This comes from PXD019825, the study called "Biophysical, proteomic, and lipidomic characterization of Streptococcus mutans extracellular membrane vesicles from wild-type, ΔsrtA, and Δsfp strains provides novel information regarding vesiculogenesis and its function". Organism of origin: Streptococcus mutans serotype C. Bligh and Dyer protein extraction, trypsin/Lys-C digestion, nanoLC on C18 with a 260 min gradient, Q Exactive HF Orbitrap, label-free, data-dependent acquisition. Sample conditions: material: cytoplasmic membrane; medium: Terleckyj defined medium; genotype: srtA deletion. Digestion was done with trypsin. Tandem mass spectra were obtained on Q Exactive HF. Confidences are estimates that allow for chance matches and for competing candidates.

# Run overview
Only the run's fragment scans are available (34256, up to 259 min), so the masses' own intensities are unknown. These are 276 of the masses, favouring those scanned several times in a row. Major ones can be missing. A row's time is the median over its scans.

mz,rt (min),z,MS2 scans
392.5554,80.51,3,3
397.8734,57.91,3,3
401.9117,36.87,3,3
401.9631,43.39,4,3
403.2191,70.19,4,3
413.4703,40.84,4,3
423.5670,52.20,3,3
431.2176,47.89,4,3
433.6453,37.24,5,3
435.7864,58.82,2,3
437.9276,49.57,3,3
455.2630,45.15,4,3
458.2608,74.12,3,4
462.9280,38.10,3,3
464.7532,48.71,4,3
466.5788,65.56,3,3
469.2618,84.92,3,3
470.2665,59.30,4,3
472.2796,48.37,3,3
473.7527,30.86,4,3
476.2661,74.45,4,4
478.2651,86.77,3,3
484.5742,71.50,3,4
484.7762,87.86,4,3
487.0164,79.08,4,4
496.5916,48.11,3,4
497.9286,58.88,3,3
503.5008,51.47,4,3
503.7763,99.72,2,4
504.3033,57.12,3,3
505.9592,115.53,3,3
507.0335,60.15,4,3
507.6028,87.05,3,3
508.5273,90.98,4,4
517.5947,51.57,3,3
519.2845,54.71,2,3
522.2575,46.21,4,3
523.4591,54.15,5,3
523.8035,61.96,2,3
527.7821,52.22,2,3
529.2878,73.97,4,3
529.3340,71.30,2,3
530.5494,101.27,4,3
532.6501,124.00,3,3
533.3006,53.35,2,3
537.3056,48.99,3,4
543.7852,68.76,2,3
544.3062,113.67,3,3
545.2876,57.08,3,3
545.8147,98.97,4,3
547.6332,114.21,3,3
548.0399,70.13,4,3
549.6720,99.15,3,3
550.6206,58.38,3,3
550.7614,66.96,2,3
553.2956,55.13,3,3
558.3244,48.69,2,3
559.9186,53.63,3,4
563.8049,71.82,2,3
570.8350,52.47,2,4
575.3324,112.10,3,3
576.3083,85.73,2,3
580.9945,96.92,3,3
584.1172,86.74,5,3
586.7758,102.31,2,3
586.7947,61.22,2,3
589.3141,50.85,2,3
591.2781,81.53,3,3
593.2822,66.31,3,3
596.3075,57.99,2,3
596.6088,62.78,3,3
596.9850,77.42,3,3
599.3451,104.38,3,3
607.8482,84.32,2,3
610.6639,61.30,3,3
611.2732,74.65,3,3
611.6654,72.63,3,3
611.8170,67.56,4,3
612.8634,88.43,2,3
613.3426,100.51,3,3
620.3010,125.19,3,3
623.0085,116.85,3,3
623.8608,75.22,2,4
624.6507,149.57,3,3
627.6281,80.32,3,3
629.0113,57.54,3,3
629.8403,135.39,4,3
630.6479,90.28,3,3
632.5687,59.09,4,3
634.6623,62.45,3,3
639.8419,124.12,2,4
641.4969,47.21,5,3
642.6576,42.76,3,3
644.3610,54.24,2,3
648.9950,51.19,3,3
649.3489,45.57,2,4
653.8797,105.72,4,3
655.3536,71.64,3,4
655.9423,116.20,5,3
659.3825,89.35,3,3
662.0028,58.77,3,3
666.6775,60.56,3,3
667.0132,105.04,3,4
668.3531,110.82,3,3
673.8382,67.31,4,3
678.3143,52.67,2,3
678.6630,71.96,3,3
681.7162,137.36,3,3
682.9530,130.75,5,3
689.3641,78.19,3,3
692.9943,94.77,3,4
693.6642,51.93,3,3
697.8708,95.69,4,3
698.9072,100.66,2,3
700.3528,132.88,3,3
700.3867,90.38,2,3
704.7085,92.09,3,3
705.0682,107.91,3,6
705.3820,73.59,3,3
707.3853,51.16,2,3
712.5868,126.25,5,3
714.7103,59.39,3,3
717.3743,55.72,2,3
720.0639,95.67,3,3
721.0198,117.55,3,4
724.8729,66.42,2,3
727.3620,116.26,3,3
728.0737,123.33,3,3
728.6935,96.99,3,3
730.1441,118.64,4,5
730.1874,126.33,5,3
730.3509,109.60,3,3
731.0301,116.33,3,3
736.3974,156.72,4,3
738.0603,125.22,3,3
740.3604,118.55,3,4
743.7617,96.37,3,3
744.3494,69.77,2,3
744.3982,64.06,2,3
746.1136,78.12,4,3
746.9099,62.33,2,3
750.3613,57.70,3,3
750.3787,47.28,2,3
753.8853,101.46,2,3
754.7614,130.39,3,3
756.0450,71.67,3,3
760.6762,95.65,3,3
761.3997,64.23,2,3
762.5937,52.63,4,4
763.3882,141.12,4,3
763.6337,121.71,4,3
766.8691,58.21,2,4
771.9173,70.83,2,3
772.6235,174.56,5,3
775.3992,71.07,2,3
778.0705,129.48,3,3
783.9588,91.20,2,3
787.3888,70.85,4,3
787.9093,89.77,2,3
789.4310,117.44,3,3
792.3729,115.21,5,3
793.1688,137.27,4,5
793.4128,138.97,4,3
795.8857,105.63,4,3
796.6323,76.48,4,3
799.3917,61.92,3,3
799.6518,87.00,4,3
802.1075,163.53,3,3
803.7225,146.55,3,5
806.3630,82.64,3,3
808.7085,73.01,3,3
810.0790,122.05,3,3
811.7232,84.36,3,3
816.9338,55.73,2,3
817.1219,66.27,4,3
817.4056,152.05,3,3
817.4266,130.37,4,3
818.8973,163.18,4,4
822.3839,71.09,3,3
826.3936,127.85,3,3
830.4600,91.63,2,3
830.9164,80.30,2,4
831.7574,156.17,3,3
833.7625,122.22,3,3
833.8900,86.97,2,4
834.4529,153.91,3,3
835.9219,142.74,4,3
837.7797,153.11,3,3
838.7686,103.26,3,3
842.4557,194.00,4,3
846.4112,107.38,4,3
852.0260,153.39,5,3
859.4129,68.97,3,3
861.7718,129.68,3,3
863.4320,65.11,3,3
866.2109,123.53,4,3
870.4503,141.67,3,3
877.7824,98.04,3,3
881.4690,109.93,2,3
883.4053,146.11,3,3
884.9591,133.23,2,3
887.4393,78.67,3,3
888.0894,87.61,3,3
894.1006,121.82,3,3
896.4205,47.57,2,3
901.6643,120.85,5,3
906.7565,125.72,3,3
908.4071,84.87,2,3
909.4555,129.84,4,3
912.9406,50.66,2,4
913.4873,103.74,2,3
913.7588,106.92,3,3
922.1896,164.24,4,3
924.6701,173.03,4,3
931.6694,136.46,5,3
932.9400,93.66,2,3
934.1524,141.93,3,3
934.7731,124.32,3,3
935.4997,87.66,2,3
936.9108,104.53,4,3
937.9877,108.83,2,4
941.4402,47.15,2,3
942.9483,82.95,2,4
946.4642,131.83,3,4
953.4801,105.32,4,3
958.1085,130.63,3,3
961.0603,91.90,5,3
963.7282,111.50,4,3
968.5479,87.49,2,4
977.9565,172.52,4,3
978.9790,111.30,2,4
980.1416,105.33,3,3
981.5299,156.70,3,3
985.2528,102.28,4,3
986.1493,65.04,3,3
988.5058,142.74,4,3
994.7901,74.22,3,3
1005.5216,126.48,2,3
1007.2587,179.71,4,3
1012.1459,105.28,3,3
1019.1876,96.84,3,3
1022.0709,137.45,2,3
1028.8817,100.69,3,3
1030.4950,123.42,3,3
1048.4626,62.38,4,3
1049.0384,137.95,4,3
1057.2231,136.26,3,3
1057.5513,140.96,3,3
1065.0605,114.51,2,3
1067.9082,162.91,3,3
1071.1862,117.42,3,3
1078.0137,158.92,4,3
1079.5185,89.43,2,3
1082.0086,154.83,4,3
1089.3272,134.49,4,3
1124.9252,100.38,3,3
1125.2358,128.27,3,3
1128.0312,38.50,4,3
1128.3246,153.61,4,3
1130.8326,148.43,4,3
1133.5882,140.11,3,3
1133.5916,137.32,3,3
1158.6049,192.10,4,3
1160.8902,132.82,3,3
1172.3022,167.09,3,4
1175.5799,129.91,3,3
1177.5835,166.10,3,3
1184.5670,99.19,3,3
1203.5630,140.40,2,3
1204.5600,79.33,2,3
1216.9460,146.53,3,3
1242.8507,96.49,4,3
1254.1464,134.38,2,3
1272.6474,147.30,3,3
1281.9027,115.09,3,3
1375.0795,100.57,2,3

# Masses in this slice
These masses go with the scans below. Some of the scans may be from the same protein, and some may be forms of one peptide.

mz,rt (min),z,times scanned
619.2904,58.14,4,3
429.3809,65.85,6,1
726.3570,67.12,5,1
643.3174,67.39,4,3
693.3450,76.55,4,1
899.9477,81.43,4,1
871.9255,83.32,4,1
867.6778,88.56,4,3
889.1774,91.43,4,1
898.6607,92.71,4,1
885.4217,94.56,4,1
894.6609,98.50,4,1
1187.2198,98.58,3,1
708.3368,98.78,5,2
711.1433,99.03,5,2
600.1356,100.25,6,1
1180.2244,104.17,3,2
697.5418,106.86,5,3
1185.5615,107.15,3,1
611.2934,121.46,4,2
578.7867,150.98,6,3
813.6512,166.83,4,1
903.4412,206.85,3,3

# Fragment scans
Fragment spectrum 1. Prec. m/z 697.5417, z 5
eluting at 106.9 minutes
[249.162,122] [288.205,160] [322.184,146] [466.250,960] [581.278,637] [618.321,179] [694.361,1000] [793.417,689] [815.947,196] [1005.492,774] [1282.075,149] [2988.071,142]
Assignment: ALHDNFSIKEGLM(+15.99)TTIHAYTGDQMVLDGPHR [0.45] / ALHDNFSIKEGLMTTIHAYTGDQM(+15.99)VLDGPHR [0.10] / another sequence or form [0.45]
From: Glyceraldehyde-3-phosphate dehydrogenase (gapC, Q8DVV3), if the peptide is right
Fragment assignments under the best match: 466.250 [y4], 581.278 [y5], 694.361 [y6], 793.417 [y7], 322.184 [b3]

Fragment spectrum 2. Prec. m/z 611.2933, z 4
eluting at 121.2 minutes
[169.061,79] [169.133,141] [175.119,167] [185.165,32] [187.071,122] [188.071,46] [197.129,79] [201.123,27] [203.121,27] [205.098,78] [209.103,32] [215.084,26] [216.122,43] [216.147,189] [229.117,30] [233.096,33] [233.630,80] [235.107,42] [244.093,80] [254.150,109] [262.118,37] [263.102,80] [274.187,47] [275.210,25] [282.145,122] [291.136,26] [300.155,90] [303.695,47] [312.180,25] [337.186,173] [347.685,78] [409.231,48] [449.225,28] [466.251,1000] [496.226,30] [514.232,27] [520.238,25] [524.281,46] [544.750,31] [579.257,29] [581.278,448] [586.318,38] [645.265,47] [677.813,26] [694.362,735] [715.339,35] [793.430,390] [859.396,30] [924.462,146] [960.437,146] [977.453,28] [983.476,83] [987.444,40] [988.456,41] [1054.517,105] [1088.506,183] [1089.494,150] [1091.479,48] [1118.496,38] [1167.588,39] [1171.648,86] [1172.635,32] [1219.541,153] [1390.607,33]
Assignment: EGLMTTIHAYTGDQMVLDGPHR [0.99]
From: Glyceraldehyde-3-phosphate dehydrogenase (gapC, Q8DVV3)
Fragment assignments: 175.119 [y1], 312.180 [y2], 409.231 [y3], 466.251 [y4], 233.630 [y4++], 581.278 [y5], 694.362 [y6], 347.685 [y6++], 793.430 [y7], 187.071 [b2], 300.155 [b3], 449.225 [y4-NH3], 169.061 [b2-H2O], 282.145 [b3-H2O], 514.232 [b5-H2O], 201.123 [internal LD-CO], 209.103 [internal HA], 215.084 [internal MT-H2O], 229.117 [internal LD], 233.096 [internal MT], 235.107 [internal AY], 244.093 [internal DQ]

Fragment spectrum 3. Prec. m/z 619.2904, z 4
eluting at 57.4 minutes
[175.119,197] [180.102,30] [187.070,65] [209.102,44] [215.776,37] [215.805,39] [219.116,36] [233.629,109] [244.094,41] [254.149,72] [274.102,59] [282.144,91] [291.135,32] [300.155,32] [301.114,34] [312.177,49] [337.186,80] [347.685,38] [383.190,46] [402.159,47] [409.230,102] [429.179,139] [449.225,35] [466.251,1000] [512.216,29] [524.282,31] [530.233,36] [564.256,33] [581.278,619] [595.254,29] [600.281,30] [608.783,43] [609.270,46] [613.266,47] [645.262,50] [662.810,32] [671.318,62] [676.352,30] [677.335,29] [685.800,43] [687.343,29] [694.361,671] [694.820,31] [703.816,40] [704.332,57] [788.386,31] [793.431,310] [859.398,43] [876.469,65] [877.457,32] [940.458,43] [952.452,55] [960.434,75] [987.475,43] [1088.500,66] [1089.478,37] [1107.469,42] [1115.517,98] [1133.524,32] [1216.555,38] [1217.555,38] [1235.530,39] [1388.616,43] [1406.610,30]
Compared with scan 2, the neutral mass is about 31.99 Da heavier. The peaks in common include that scan's y2, y3, y4, y4++, y5, y6, y6++ and y7.
Assignment: EGLM(+15.99)TTIHAYTGDQM(+15.99)VLDGPHR [0.99]
From: Glyceraldehyde-3-phosphate dehydrogenase (gapC, Q8DVV3)
Fragment assignments: 175.119 [y1], 312.177 [y2], 409.230 [y3], 466.251 [y4], 233.629 [y4++], 581.278 [y5], 694.361 [y6], 347.685 [y6++], 793.431 [y7], 940.458 [y8], 671.318 [y12++], 187.070 [b2], 300.155 [b3], 1133.524 [b10], 1406.610 [b13], 703.816 [b13++], 449.225 [y4-NH3], 564.256 [y5-NH3], 676.352 [y6-H2O], 677.335 [y6-NH3], 876.469 [y8-CH4SO], 282.144 [b3-H2O], 383.190 [b4-CH4SO], 429.179 [b4-H2O], 952.452 [b9-H2O], 1115.517 [b10-H2O], 1216.555 [b11-H2O], 608.783 [b11-H2O++], 1388.616 [b13-H2O], 209.102 [internal HA], 244.094 [internal DQ], 274.102 [internal TGD], 301.114 [internal GDQ], 402.159 [internal TGDQ], 1217.555 [b11-H2O 13C]

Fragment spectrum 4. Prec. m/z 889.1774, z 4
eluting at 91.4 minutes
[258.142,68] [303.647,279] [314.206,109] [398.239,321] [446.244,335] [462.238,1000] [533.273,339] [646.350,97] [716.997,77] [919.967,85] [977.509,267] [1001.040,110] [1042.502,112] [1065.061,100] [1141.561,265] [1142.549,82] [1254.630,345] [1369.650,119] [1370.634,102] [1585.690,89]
Assignment: TIVFNTNHDVLDGTETVISGASC(+57.02)TTNC(+57.02)LAPM(+15.99)AK [0.90]
From: Glyceraldehyde-3-phosphate dehydrogenase (gapC, Q8DVV3)
Fragment assignments: 462.238 [y4], 533.273 [y5], 646.350 [y6], 314.206 [b3], 1042.502 [b9], 1141.561 [b10], 1254.630 [b11], 1369.650 [b12], 398.239 [y4-CH4SO], 919.967 [b17-H2O++], 258.142 [internal ISG]

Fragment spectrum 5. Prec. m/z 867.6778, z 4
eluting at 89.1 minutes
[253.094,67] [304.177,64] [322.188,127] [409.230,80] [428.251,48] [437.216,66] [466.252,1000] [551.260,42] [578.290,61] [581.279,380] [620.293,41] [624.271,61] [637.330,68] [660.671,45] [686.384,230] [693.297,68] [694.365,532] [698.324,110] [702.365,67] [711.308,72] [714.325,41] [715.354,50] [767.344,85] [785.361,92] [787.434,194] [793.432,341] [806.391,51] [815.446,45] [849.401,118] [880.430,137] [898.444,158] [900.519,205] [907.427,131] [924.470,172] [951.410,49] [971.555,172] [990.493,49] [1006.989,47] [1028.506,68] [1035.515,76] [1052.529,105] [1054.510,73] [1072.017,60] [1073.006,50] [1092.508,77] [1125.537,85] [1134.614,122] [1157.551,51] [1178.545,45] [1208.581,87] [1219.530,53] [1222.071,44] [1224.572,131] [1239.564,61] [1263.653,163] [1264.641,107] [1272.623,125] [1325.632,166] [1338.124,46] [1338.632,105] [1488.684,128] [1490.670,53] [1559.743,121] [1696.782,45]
Compared with scan 2, the neutral mass is about 1025.54 Da heavier. Recurring here: scan 2's y3, y4, y5, y6 and y7.
Assignment: ALHDNFSIKEGLMTTIHAYTGDQMVLDGPHR [0.99]
From: Glyceraldehyde-3-phosphate dehydrogenase (gapC, Q8DVV3)
Fragment assignments: 409.230 [y3], 466.252 [y4], 581.279 [y5], 694.365 [y6], 793.432 [y7], 924.470 [y8], 1052.529 [y9], 1224.572 [y11], 1325.632 [y12], 1488.684 [y13], 1559.743 [y14], 1696.782 [y15], 322.188 [b3], 437.216 [b4], 551.260 [b5], 698.324 [b6], 785.361 [b7], 898.444 [b8], 578.290 [b10++], 990.493 [b18++], 660.671 [b18+++], 1072.017 [b19++], 1208.581 [b22++], 1272.623 [b23++], 1338.124 [b24++], 1035.515 [y9-NH3], 304.177 [b3-H2O], 767.344 [b7-H2O], 880.430 [b8-H2O], 253.094 [internal HD], 428.251 [internal IKEG], 1338.632 [b24++ 13C]

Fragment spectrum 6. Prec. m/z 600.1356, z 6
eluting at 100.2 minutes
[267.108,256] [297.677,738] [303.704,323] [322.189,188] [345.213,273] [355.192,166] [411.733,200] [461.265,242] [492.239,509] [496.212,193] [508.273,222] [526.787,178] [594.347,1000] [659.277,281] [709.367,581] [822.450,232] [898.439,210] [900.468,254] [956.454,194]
Compared with scan 5, the neutral mass is about 128.09 Da heavier. The peaks in common include scan 5's b3 and b8. Moved by the same mass: that scan's y4 to 594.347 (y5 here), y5 to 709.367 (y6 here), y6 to 822.450 (y7 here).
Assignment: ALHDNFSIKEGLMTTIHAYTGDQMVLDGPHRK [0.60] / another sequence or form [0.40]
From: Glyceraldehyde-3-phosphate dehydrogenase (gapC, Q8DVV3), if the peptide is right
Fragment assignments: 594.347 [y5], 297.677 [y5++], 709.367 [y6], 355.192 [y6++], 822.450 [y7], 411.733 [y7++], 461.265 [y8++], 526.787 [y9++], 322.189 [b3], 898.439 [b8]

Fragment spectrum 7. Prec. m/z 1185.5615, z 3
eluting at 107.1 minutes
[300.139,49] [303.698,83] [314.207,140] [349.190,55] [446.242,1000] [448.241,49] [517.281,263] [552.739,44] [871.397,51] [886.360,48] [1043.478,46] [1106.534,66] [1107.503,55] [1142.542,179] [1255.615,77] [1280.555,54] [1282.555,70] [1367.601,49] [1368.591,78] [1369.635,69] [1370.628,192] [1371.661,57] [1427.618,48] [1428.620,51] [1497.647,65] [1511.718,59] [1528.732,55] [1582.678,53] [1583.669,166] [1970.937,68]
Assignment: TIVFNTN(+0.98)HDVLDGTETVISGASC(+57.02)TTNC(+57.02)LAPM(+15.99)AK [0.45] / TIVFN(+0.98)TNHDVLDGTETVISGASC(+57.02)TTNC(+57.02)LAPM(+15.99)AK [0.40] / another sequence or form [0.15]
From: Glyceraldehyde-3-phosphate dehydrogenase (gapC, Q8DVV3)
Fragment assignments under the best match: 1282.555 [y11], 1497.647 [y14], 314.207 [b3], 1043.478 [b9], 1142.542 [b10], 1255.615 [b11], 1528.732 [b14], 1970.937 [b18], 1511.718 [b28++], 871.397 [b16-NH3++]

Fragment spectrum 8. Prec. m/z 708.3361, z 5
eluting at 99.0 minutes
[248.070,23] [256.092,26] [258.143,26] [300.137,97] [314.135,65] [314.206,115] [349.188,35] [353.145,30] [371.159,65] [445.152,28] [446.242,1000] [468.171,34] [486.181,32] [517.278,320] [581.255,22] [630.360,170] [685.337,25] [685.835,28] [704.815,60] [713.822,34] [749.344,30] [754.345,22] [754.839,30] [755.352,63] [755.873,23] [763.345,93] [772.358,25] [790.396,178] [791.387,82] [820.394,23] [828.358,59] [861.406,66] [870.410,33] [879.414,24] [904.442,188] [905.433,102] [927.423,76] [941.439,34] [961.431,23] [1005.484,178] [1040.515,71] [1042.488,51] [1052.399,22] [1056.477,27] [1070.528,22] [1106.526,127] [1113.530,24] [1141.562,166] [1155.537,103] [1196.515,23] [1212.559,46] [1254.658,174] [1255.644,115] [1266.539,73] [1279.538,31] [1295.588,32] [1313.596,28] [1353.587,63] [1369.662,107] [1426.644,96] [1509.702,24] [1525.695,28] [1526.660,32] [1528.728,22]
Compared with scan 4, the neutral mass is about 16.04 Da lighter. Shared peaks include scan 4's b3, b9, b10 and b12.
Assignment: TIVFNTNHDVLDGTETVISGASC(+57.02)TTNC(+57.02)LAPMAK [0.99]
From: Glyceraldehyde-3-phosphate dehydrogenase (gapC, Q8DVV3)
Fragment assignments: 349.188 [y3], 446.242 [y4], 517.278 [y5], 630.360 [y6], 904.442 [y8], 1005.484 [y9], 1106.526 [y10], 1266.539 [y11], 1353.587 [y12], 941.439 [y18++], 1056.477 [y20++], 314.206 [b3], 790.396 [b7], 1042.488 [b9], 1141.562 [b10], 1369.662 [b12], 685.337 [b12++], 879.414 [b16++], 870.410 [b16-H2O++], 248.070 [internal SC(+57.02)], 258.143 [internal ISG], 300.137 [internal APM], 685.835 [b12++ 13C]

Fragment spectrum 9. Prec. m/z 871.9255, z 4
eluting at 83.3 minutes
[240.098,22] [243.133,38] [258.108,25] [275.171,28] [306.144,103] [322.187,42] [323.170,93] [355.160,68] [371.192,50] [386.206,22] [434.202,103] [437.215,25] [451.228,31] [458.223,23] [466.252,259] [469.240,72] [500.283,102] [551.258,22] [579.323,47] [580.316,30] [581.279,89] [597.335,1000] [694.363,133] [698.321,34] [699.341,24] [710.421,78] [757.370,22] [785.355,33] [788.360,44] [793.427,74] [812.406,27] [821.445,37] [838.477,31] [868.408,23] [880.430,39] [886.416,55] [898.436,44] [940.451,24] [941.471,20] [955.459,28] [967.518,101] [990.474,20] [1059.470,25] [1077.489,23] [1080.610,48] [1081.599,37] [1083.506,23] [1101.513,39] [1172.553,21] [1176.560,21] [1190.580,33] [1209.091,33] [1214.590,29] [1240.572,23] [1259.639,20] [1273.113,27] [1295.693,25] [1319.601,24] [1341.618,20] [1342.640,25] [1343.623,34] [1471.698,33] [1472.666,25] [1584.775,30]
Assignment: ALHDNFSIKEGLMTTIHAYTGDQM(+15.99)VLDGPHR picked at isotope +1 [0.85] / another sequence or form [0.15]
From: Glyceraldehyde-3-phosphate dehydrogenase (gapC, Q8DVV3)
Fragment assignments: 466.252 [y4], 581.279 [y5], 694.363 [y6], 793.427 [y7], 940.451 [y8], 1240.572 [y11], 1341.618 [y12], 788.360 [y14++], 322.187 [b3], 437.215 [b4], 551.258 [b5], 698.321 [b6], 785.355 [b7], 898.436 [b8], 955.459 [y17-NH3++], 880.430 [b8-H2O]

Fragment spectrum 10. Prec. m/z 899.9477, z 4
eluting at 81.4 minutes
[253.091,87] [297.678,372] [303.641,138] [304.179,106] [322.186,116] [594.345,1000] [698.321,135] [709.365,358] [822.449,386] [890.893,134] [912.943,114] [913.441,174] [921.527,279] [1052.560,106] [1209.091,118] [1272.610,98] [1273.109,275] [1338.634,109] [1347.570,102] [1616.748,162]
Assignment: ALHDNFSIKEGLMTTIHAYTGDQMVLDGPHRK picked at isotope +1 [0.70] / ALHDNFSIKEGLMTTIHAYTGDQ(+0.98)MVLDGPHRK [0.15] / another sequence or form [0.15]
From: Glyceraldehyde-3-phosphate dehydrogenase (gapC, Q8DVV3)
Fragment assignments under the best match: 594.345 [y5], 297.678 [y5++], 709.365 [y6], 822.449 [y7], 921.527 [y8], 1052.560 [y9], 912.943 [y16++], 322.186 [b3], 698.321 [b6], 1272.610 [b23++], 304.179 [b3-H2O], 253.091 [internal HD], 913.441 [y16++ 13C], 1273.109 [b23++ 13C]

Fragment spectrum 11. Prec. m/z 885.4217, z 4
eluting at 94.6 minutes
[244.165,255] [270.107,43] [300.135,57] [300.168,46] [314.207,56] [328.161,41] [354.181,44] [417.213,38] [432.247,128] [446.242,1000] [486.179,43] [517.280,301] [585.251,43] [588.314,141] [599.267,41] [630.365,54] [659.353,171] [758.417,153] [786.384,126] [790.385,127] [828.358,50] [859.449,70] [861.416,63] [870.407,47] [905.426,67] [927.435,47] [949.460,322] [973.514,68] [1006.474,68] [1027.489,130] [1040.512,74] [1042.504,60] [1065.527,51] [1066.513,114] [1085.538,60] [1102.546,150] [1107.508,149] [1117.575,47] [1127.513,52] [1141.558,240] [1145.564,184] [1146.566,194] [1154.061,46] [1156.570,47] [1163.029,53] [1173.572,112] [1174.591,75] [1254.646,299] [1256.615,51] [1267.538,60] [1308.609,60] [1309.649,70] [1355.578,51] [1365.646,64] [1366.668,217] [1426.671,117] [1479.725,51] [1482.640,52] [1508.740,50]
Compared with scan 8, this peptide measures about 1.01 Da heavier. Shared peaks include that scan's b3, b9, b10, y4, y5 and y6. Shifted by that mass: that scan's y9 to 1006.474, y11 to 1267.538.
Assignment: TIVFNTNHDVLDGTETVISGASC(+57.02)TTN(+0.98)C(+57.02)LAPMAK [0.90]
From: Glyceraldehyde-3-phosphate dehydrogenase (gapC, Q8DVV3)
Fragment assignments: 446.242 [y4], 517.280 [y5], 630.365 [y6], 790.385 [y7], 905.426 [y8], 1006.474 [y9], 1107.508 [y10], 1267.538 [y11], 1482.640 [y14], 314.207 [b3], 1042.504 [b9], 1141.558 [b10], 1254.646 [b11], 1426.671 [b13], 870.407 [b16-H2O++], 1308.609 [b25-H2O++], 300.135 [internal APM]

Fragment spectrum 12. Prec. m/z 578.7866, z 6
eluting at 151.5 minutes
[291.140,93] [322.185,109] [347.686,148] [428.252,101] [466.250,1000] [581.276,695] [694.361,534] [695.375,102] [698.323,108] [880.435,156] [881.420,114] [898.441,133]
Same neutral mass as scan 5, in a different charge state, but 62 min later. Shared peaks include scan 5's b3, b6, b8, y4, y5 and y6.
Assignment: ALHDNFSIKEGLMTTIHAYTGDQMVLDGPHR [0.60] / another sequence or form [0.40]
From: Glyceraldehyde-3-phosphate dehydrogenase (gapC, Q8DVV3), if the peptide is right
Fragment assignments: 466.250 [y4], 581.276 [y5], 291.140 [y5++], 694.361 [y6], 347.686 [y6++], 322.185 [b3], 698.323 [b6], 898.441 [b8], 880.435 [b8-H2O], 881.420 [b8-NH3], 428.252 [internal IKEG]

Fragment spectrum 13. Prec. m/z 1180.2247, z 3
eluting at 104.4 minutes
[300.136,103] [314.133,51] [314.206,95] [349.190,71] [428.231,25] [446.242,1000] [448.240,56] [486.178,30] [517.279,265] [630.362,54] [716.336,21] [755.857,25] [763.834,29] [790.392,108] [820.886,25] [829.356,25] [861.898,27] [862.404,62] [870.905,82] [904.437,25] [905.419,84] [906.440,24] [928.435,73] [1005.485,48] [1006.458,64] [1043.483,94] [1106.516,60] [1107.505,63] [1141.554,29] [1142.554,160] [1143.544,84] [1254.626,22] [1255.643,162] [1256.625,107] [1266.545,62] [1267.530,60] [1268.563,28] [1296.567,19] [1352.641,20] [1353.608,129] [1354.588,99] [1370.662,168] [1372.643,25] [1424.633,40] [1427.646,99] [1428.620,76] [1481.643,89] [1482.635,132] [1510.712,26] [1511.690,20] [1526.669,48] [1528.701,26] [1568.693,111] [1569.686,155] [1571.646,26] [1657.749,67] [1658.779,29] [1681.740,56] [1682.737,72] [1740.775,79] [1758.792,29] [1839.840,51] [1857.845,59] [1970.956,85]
Assignment: TIVFNTN(+0.98)HDVLDGTETVISGASC(+57.02)TTNC(+57.02)LAPMAK [0.50] / TIVFN(+0.98)TNHDVLDGTETVISGASC(+57.02)TTNC(+57.02)LAPMAK [0.45]
From: Glyceraldehyde-3-phosphate dehydrogenase (gapC, Q8DVV3)
Fragment assignments under the best match: 349.190 [y3], 446.242 [y4], 517.279 [y5], 630.362 [y6], 790.392 [y7], 904.437 [y8], 1005.485 [y9], 1106.516 [y10], 1266.545 [y11], 1353.608 [y12], 1424.633 [y13], 1481.643 [y14], 1568.693 [y15], 1681.740 [y16], 314.206 [b3], 928.435 [b8], 1043.483 [b9], 1142.554 [b10], 1255.643 [b11], 1370.662 [b12], 1528.701 [b14], 1657.749 [b15], 1758.792 [b16], 1970.956 [b18], 1511.690 [b28++], 428.231 [y4-H2O], 1352.641 [b12-H2O], 1510.712 [b14-H2O], 755.857 [b14-H2O++], 820.886 [b15-NH3++], 1740.775 [b16-H2O], 870.905 [b16-H2O++], 1839.840 [b17-H2O], 300.136 [internal APM], 1482.635 [y14 13C], 1569.686 [y15 13C], 1682.737 [y16 13C]

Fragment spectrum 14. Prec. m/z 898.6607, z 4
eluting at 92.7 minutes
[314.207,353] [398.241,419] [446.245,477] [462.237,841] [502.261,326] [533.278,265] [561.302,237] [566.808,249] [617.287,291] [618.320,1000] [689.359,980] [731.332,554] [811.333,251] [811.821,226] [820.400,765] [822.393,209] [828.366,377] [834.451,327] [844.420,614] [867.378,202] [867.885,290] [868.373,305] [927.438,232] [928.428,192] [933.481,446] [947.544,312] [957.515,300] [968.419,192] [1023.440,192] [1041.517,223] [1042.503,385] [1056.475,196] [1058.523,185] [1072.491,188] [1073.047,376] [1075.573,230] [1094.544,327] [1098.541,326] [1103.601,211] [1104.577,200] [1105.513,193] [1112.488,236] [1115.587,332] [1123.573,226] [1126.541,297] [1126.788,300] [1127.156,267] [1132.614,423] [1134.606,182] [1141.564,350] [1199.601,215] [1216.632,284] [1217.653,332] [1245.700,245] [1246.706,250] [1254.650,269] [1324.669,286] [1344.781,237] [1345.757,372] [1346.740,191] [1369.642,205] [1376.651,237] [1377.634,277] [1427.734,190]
Assignment: unassigned

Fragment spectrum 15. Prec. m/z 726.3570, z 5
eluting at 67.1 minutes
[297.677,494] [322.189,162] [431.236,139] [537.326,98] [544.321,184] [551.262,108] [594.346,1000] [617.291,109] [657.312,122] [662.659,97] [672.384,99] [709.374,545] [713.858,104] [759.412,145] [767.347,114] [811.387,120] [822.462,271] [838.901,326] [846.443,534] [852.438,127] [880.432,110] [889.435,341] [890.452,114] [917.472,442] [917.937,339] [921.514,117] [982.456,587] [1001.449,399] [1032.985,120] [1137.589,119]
Assignment: ALHDNFSIKEGLM(+15.99)TTIHAYTGDQM(+15.99)VLDGPHRK [0.90]
From: Glyceraldehyde-3-phosphate dehydrogenase (gapC, Q8DVV3)
Fragment assignments: 537.326 [y4], 594.346 [y5], 297.677 [y5++], 709.374 [y6], 822.462 [y7], 921.514 [y8], 322.189 [b3], 551.262 [b5], 811.387 [b22+++], 767.347 [b7-H2O], 880.432 [b8-H2O], 1137.589 [b10-H2O]

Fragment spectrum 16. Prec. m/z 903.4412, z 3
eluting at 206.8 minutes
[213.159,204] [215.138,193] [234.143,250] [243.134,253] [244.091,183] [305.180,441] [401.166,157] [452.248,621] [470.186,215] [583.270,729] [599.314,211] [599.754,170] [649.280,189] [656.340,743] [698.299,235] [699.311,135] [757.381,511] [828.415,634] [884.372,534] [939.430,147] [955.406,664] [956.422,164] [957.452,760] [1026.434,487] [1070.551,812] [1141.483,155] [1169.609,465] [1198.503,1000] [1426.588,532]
Assignment: DPEQIDWAADGVEIVLEATGFFASK [0.95]
From: Glyceraldehyde-3-phosphate dehydrogenase (gapC, Q8DVV3)
Fragment assignments: 234.143 [y2], 305.180 [y3], 452.248 [y4], 599.314 [y5], 656.340 [y6], 757.381 [y7], 828.415 [y8], 957.452 [y9], 1070.551 [y10], 1169.609 [y11], 470.186 [b4], 583.270 [b5], 698.299 [b6], 884.372 [b7], 955.406 [b8], 1026.434 [b9], 1141.483 [b10], 1198.503 [b11], 1426.588 [b13], 213.159 [internal IV], 215.138 [internal EI-CO], 243.134 [internal EI], 244.091 [internal ADG], 401.166 [internal DGVE]

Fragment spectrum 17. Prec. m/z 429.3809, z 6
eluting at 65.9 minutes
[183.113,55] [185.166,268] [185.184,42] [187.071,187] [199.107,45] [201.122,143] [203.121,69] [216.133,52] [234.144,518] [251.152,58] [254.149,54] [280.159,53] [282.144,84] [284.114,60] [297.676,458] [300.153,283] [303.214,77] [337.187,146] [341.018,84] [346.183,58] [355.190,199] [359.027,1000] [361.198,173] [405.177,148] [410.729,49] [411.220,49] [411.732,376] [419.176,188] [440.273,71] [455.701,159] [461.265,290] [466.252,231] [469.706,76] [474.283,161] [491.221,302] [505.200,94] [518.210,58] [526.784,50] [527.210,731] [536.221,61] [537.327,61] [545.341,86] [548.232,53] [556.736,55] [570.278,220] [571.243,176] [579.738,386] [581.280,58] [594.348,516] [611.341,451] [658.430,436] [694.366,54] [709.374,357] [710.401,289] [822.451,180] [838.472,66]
Assignment: EGLMTTIHAYTGDQMVLDGPHRK picked at isotope +1 [0.90]
From: Glyceraldehyde-3-phosphate dehydrogenase (gapC, Q8DVV3)
Fragment assignments: 303.214 [y2], 440.273 [y3], 537.327 [y4], 594.348 [y5], 297.676 [y5++], 709.374 [y6], 355.190 [y6++], 822.451 [y7], 411.732 [y7++], 461.265 [y8++], 526.784 [y9++], 187.071 [b2], 300.153 [b3], 346.183 [y6-H2O++], 282.144 [b3-H2O]

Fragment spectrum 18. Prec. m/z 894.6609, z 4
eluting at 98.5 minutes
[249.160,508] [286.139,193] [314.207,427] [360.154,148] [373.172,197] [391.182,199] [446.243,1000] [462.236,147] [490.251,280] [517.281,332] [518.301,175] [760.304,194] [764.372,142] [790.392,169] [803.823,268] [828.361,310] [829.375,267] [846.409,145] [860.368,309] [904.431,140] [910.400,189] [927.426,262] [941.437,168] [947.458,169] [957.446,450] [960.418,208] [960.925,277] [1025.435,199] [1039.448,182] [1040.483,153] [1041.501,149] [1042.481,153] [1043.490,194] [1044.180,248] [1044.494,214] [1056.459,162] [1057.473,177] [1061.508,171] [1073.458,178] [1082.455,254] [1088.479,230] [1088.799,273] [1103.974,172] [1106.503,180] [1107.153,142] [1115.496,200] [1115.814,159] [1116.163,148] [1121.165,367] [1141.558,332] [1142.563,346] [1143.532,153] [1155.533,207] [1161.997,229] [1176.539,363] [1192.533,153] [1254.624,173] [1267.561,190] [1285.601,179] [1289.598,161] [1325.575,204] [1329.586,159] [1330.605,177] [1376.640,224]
Assignment: unassigned

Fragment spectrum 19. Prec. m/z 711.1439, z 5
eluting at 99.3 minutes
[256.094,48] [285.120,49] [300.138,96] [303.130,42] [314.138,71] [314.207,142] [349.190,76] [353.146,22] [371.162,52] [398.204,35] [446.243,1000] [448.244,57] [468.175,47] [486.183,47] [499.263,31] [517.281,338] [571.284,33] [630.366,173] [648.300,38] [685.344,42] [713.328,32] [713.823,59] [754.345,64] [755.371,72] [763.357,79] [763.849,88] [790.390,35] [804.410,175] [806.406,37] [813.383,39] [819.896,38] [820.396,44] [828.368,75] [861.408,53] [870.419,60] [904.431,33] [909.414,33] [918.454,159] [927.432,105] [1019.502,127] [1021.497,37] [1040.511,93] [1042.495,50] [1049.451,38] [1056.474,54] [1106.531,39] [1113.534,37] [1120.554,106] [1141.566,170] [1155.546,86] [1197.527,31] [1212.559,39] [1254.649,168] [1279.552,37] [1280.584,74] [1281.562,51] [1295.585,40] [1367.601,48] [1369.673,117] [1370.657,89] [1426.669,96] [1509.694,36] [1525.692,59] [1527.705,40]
Against scan 8, this peptide measures about 14.04 Da heavier. Recurring here: that scan's b9, b10, b12, b12++, y3, y4, y5 and y6. Shifted by that mass: scan 8's y9 to 1019.502, y10 to 1120.554, y11 to 1280.584, y12 to 1367.601.
Assignment: TIVFNTNHDVLDGTETVISGASC(+57.02)TTNC(+71.04)LAPMAK [0.90]
From: Glyceraldehyde-3-phosphate dehydrogenase (gapC, Q8DVV3)
Fragment assignments: 349.190 [y3], 446.243 [y4], 517.281 [y5], 630.366 [y6], 804.410 [y7], 918.454 [y8], 1019.502 [y9], 1120.554 [y10], 1280.584 [y11], 1367.601 [y12], 314.207 [b3], 1042.495 [b9], 1141.566 [b10], 571.284 [b10++], 1254.649 [b11], 1369.673 [b12], 685.344 [b12++], 755.371 [b14-H2O++], 819.896 [b15-H2O++], 870.419 [b16-H2O++], 1509.694 [b28-NH3++], 300.138 [internal APM], 303.130 [internal SGAS], 820.396 [b15-H2O++ 13C]

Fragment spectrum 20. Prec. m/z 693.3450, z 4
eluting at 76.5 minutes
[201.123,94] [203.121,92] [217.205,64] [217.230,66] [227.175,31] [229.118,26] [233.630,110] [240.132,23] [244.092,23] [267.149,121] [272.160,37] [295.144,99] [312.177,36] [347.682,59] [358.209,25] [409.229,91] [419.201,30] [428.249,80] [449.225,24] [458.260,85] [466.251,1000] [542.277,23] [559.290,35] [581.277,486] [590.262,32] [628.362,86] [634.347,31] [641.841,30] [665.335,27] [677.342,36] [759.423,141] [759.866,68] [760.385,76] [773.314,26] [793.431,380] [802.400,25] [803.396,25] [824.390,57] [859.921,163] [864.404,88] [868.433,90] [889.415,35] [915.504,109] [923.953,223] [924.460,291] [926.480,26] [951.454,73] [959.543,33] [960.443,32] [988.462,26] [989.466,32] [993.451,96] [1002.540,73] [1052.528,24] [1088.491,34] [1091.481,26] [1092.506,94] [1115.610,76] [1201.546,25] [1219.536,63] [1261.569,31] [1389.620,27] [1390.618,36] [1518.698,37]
Compared with scan 2, this peptide measures about 328.21 Da heavier. Recurring here: scan 2's y2, y3, y4, y4++, y5, y6++ and y7. Moved by the same mass: scan 2's b3 to 628.362 (b6 here).
Assignment: SIKEGLMTTIHAYTGDQMVLDGPHR [0.99]
From: Glyceraldehyde-3-phosphate dehydrogenase (gapC, Q8DVV3)
Fragment assignments: 312.177 [y2], 409.229 [y3], 466.251 [y4], 233.630 [y4++], 581.277 [y5], 347.682 [y6++], 793.431 [y7], 924.460 [y8], 1052.528 [y9], 201.123 [b2], 458.260 [b4], 628.362 [b6], 641.841 [b12++], 802.400 [b15++], 859.921 [b16++], 923.953 [b17++], 989.466 [b18++], 449.225 [y4-NH3], 677.342 [y6-NH3], 229.118 [internal LD], 244.092 [internal DQ], 428.249 [internal IKEG]

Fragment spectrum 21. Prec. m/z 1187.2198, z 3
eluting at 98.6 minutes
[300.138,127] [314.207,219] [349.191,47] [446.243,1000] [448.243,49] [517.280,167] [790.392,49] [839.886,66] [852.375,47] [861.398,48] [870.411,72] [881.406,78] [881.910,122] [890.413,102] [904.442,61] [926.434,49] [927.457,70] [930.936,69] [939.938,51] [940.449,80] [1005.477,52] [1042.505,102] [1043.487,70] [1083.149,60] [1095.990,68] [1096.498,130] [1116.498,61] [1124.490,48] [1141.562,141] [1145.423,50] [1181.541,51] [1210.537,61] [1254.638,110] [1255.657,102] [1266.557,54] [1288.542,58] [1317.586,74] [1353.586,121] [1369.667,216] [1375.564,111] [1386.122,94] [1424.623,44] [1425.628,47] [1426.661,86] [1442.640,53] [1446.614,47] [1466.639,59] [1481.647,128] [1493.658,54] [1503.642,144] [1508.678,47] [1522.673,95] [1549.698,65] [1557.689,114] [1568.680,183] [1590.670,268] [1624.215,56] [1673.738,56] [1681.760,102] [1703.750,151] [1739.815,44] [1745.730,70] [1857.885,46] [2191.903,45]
Relative to scan 8, the neutral mass is about 21.99 Da heavier. Recurring here: that scan's b12, y3, y4, y5, y8, y9, y11 and y12. Moved by the same mass, divided by the ion's charge: scan 8's b16++ to 890.413.
Assignment: TIVFNTNHDVLDGTETVISGASC(+57.02)TTNC(+57.02)LAPMAK and a sodium ion in place of a proton (+21.982 Da), position not fixed by the fragments [0.90]
From: Glyceraldehyde-3-phosphate dehydrogenase (gapC, Q8DVV3)
Fragment assignments: 349.191 [y3], 446.243 [y4], 517.280 [y5], 790.392 [y7], 904.442 [y8], 1005.477 [y9], 1266.557 [y11], 1353.586 [y12], 1424.623 [y13], 1481.647 [y14], 1568.680 [y15], 1681.760 [y16], 1095.990 [y21++], 1442.640 [y27++], 314.207 [b3], 927.457 [b8], 1042.505 [b9], 1141.562 [b10], 1254.638 [b11], 1369.667 [b12], 839.886 [b15++], 890.413 [b16++], 939.938 [b17++], 1557.689 [b29++], 881.406 [b16-H2O++], 881.910 [b16-NH3++], 930.936 [b17-H2O++], 1181.541 [prec-NH3+++], 300.138 [internal APM], 1096.498 [y21++ 13C], 1425.628 [y13 13C]

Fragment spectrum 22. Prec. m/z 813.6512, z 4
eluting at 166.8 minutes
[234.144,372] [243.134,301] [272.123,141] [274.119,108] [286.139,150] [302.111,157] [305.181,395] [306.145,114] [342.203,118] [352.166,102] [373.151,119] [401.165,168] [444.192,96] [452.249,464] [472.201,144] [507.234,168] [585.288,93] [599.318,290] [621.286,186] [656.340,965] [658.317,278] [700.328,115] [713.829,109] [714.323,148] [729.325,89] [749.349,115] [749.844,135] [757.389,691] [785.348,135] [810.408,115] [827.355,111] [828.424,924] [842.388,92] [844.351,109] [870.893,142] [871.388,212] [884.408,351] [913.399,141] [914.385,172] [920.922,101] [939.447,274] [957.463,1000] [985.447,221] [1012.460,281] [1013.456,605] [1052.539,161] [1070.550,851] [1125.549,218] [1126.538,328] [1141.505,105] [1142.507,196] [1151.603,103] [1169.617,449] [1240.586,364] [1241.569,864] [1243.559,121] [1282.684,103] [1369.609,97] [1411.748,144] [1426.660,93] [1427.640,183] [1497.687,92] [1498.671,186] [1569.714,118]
Against scan 16, this peptide measures about 543.27 Da heavier. Shared peaks include that scan's y4, y5, y6, y7, y8, y9, y10 and y11. Shifted by that mass: that scan's b4 to 1013.456 (b9 here), b5 to 1126.538 (b10 here), b6 to 1241.569 (b11 here), b7 to 1427.640 (b12 here), b8 to 1498.671 (b13 here).
Assignment: VSAERDPEQ(+0.98)IDWAADGVEIVLEATGFFASK [0.98]
From: Glyceraldehyde-3-phosphate dehydrogenase (gapC, Q8DVV3)
Fragment assignments: 234.144 [y2], 305.181 [y3], 452.249 [y4], 599.318 [y5], 656.340 [y6], 757.389 [y7], 828.424 [y8], 957.463 [y9], 1070.550 [y10], 1169.617 [y11], 1411.748 [y13], 658.317 [b6], 884.408 [b8], 1013.456 [b9], 507.234 [b9++], 1126.538 [b10], 1241.569 [b11], 621.286 [b11++], 1427.640 [b12], 714.323 [b12++], 1498.671 [b13], 749.844 [b13++], 1569.714 [b14], 871.388 [b16++], 920.922 [b17++], 985.447 [b18++], 810.408 [y8-H2O], 939.447 [y9-H2O], 1052.539 [y10-H2O], 1151.603 [y11-H2O], 1240.586 [y23-NH3++], 243.134 [internal Q(+0.98)I], 272.123 [internal DGV], 274.119 [internal DW-CO], 286.139 [internal GVE], 302.111 [internal DW], 306.145 [internal TGF], 342.203 [internal VEI], 352.166 [internal GFF], 373.151 [internal DWA], 401.165 [internal DGVE]

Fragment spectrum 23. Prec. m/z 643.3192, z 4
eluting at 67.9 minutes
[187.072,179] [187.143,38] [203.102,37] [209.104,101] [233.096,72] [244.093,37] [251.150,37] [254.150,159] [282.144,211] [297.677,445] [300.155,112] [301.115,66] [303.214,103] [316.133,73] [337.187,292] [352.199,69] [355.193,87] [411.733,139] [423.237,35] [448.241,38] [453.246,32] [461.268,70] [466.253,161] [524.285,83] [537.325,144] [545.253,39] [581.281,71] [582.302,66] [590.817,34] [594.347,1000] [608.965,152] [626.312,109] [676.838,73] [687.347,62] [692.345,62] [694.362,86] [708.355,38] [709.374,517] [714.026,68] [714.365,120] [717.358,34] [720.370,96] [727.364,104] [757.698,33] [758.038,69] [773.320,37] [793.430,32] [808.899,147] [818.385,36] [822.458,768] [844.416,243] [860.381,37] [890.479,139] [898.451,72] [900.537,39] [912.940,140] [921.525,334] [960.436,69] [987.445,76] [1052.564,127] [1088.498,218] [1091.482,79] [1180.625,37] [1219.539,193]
Relative to scan 2, this peptide measures about 128.10 Da heavier. The peaks in common include that scan's b2 and b3. Moved by the same mass, divided by the ion's charge: scan 2's y1 to 303.214 (y2 here), y3 to 537.325 (y4 here), y4 to 594.347 (y5 here), y4++ to 297.677 (y5++ here), y5 to 709.374 (y6 here).
Assignment: EGLMTTIHAYTGDQMVLDGPHRK [0.99]
From: Glyceraldehyde-3-phosphate dehydrogenase (gapC, Q8DVV3)
Fragment assignments: 303.214 [y2], 537.325 [y4], 594.347 [y5], 297.677 [y5++], 709.374 [y6], 355.193 [y6++], 822.458 [y7], 411.733 [y7++], 921.525 [y8], 461.268 [y8++], 1052.564 [y9], 1180.625 [y10], 590.817 [y10++], 676.838 [y12++], 727.364 [y13++], 808.899 [y14++], 844.416 [y15++], 912.940 [y16++], 608.965 [y16+++], 714.026 [y19+++], 757.698 [y20+++], 187.072 [b2], 300.155 [b3], 692.345 [y6-NH3], 582.302 [y10-NH3++], 282.144 [b3-H2O], 203.102 [internal TT], 209.104 [internal HA], 233.096 [internal MT], 244.093 [internal DQ], 251.150 [internal IH], 301.115 [internal GDQ], 352.199 [internal TIH], 423.237 [internal TIHA], 448.241 [internal GPHR], 453.246 [internal TTIH], 714.365 [y19+++ 13C], 758.038 [y20+++ 13C]

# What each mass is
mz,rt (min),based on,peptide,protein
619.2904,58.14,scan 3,EGLM(+15.99)TTIHAYTGDQM(+15.99)VLDGPHR,gapC
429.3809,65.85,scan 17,EGLMTTIHAYTGDQMVLDGPHRK picked at isotope +1,gapC
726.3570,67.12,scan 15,ALHDNFSIKEGLM(+15.99)TTIHAYTGDQM(+15.99)VLDGPHRK,gapC
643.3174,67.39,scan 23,EGLMTTIHAYTGDQMVLDGPHRK,gapC
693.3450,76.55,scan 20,SIKEGLMTTIHAYTGDQMVLDGPHR,gapC
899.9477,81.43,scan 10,ALHDNFSIKEGLMTTIHAYTGDQMVLDGPHRK picked at isotope +1 (uncertain),gapC
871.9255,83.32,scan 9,ALHDNFSIKEGLMTTIHAYTGDQM(+15.99)VLDGPHR picked at isotope +1,gapC
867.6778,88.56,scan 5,ALHDNFSIKEGLMTTIHAYTGDQMVLDGPHR,gapC
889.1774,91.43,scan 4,TIVFNTNHDVLDGTETVISGASC(+57.02)TTNC(+57.02)LAPM(+15.99)AK,gapC
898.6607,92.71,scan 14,unlabelled,-
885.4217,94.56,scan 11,TIVFNTNHDVLDGTETVISGASC(+57.02)TTN(+0.98)C(+57.02)LAPMAK,gapC
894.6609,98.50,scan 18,unlabelled,-
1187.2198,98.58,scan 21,"TIVFNTNHDVLDGTETVISGASC(+57.02)TTNC(+57.02)LAPMAK and a sodium ion in place of a proton (+21.982 Da), position not fixed by the fragments",gapC
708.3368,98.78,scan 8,TIVFNTNHDVLDGTETVISGASC(+57.02)TTNC(+57.02)LAPMAK,gapC
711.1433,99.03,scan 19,TIVFNTNHDVLDGTETVISGASC(+57.02)TTNC(+71.04)LAPMAK,gapC
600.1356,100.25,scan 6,ALHDNFSIKEGLMTTIHAYTGDQMVLDGPHRK (uncertain),"gapC, if the peptide is right"
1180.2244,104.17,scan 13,TIVFNTN(+0.98)HDVLDGTETVISGASC(+57.02)TTNC(+57.02)LAPMAK (site uncertain),gapC
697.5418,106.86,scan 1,ALHDNFSIKEGLM(+15.99)TTIHAYTGDQMVLDGPHR (only a guess),"gapC, if the peptide is right"
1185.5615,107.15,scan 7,TIVFNTN(+0.98)HDVLDGTETVISGASC(+57.02)TTNC(+57.02)LAPM(+15.99)AK (site uncertain),gapC
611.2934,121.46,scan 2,EGLMTTIHAYTGDQMVLDGPHR,gapC
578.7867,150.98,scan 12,ALHDNFSIKEGLMTTIHAYTGDQMVLDGPHR (uncertain),"gapC, if the peptide is right"
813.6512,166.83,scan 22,VSAERDPEQ(+0.98)IDWAADGVEIVLEATGFFASK,gapC
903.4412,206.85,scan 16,DPEQIDWAADGVEIVLEATGFFASK,gapC

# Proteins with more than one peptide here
- Scans 2, 3, 4, 5, 7, 8, 9, 10, 11, 13, 15, 16, 17, 19, 20, 21, 22 and 23: 8 peptides of Glyceraldehyde-3-phosphate dehydrogenase (gapC, Q8DVV3). These scans cover residues 74-103 and 131-195 of its 337 residues. Scans 1, 6 and 12 may belong here too.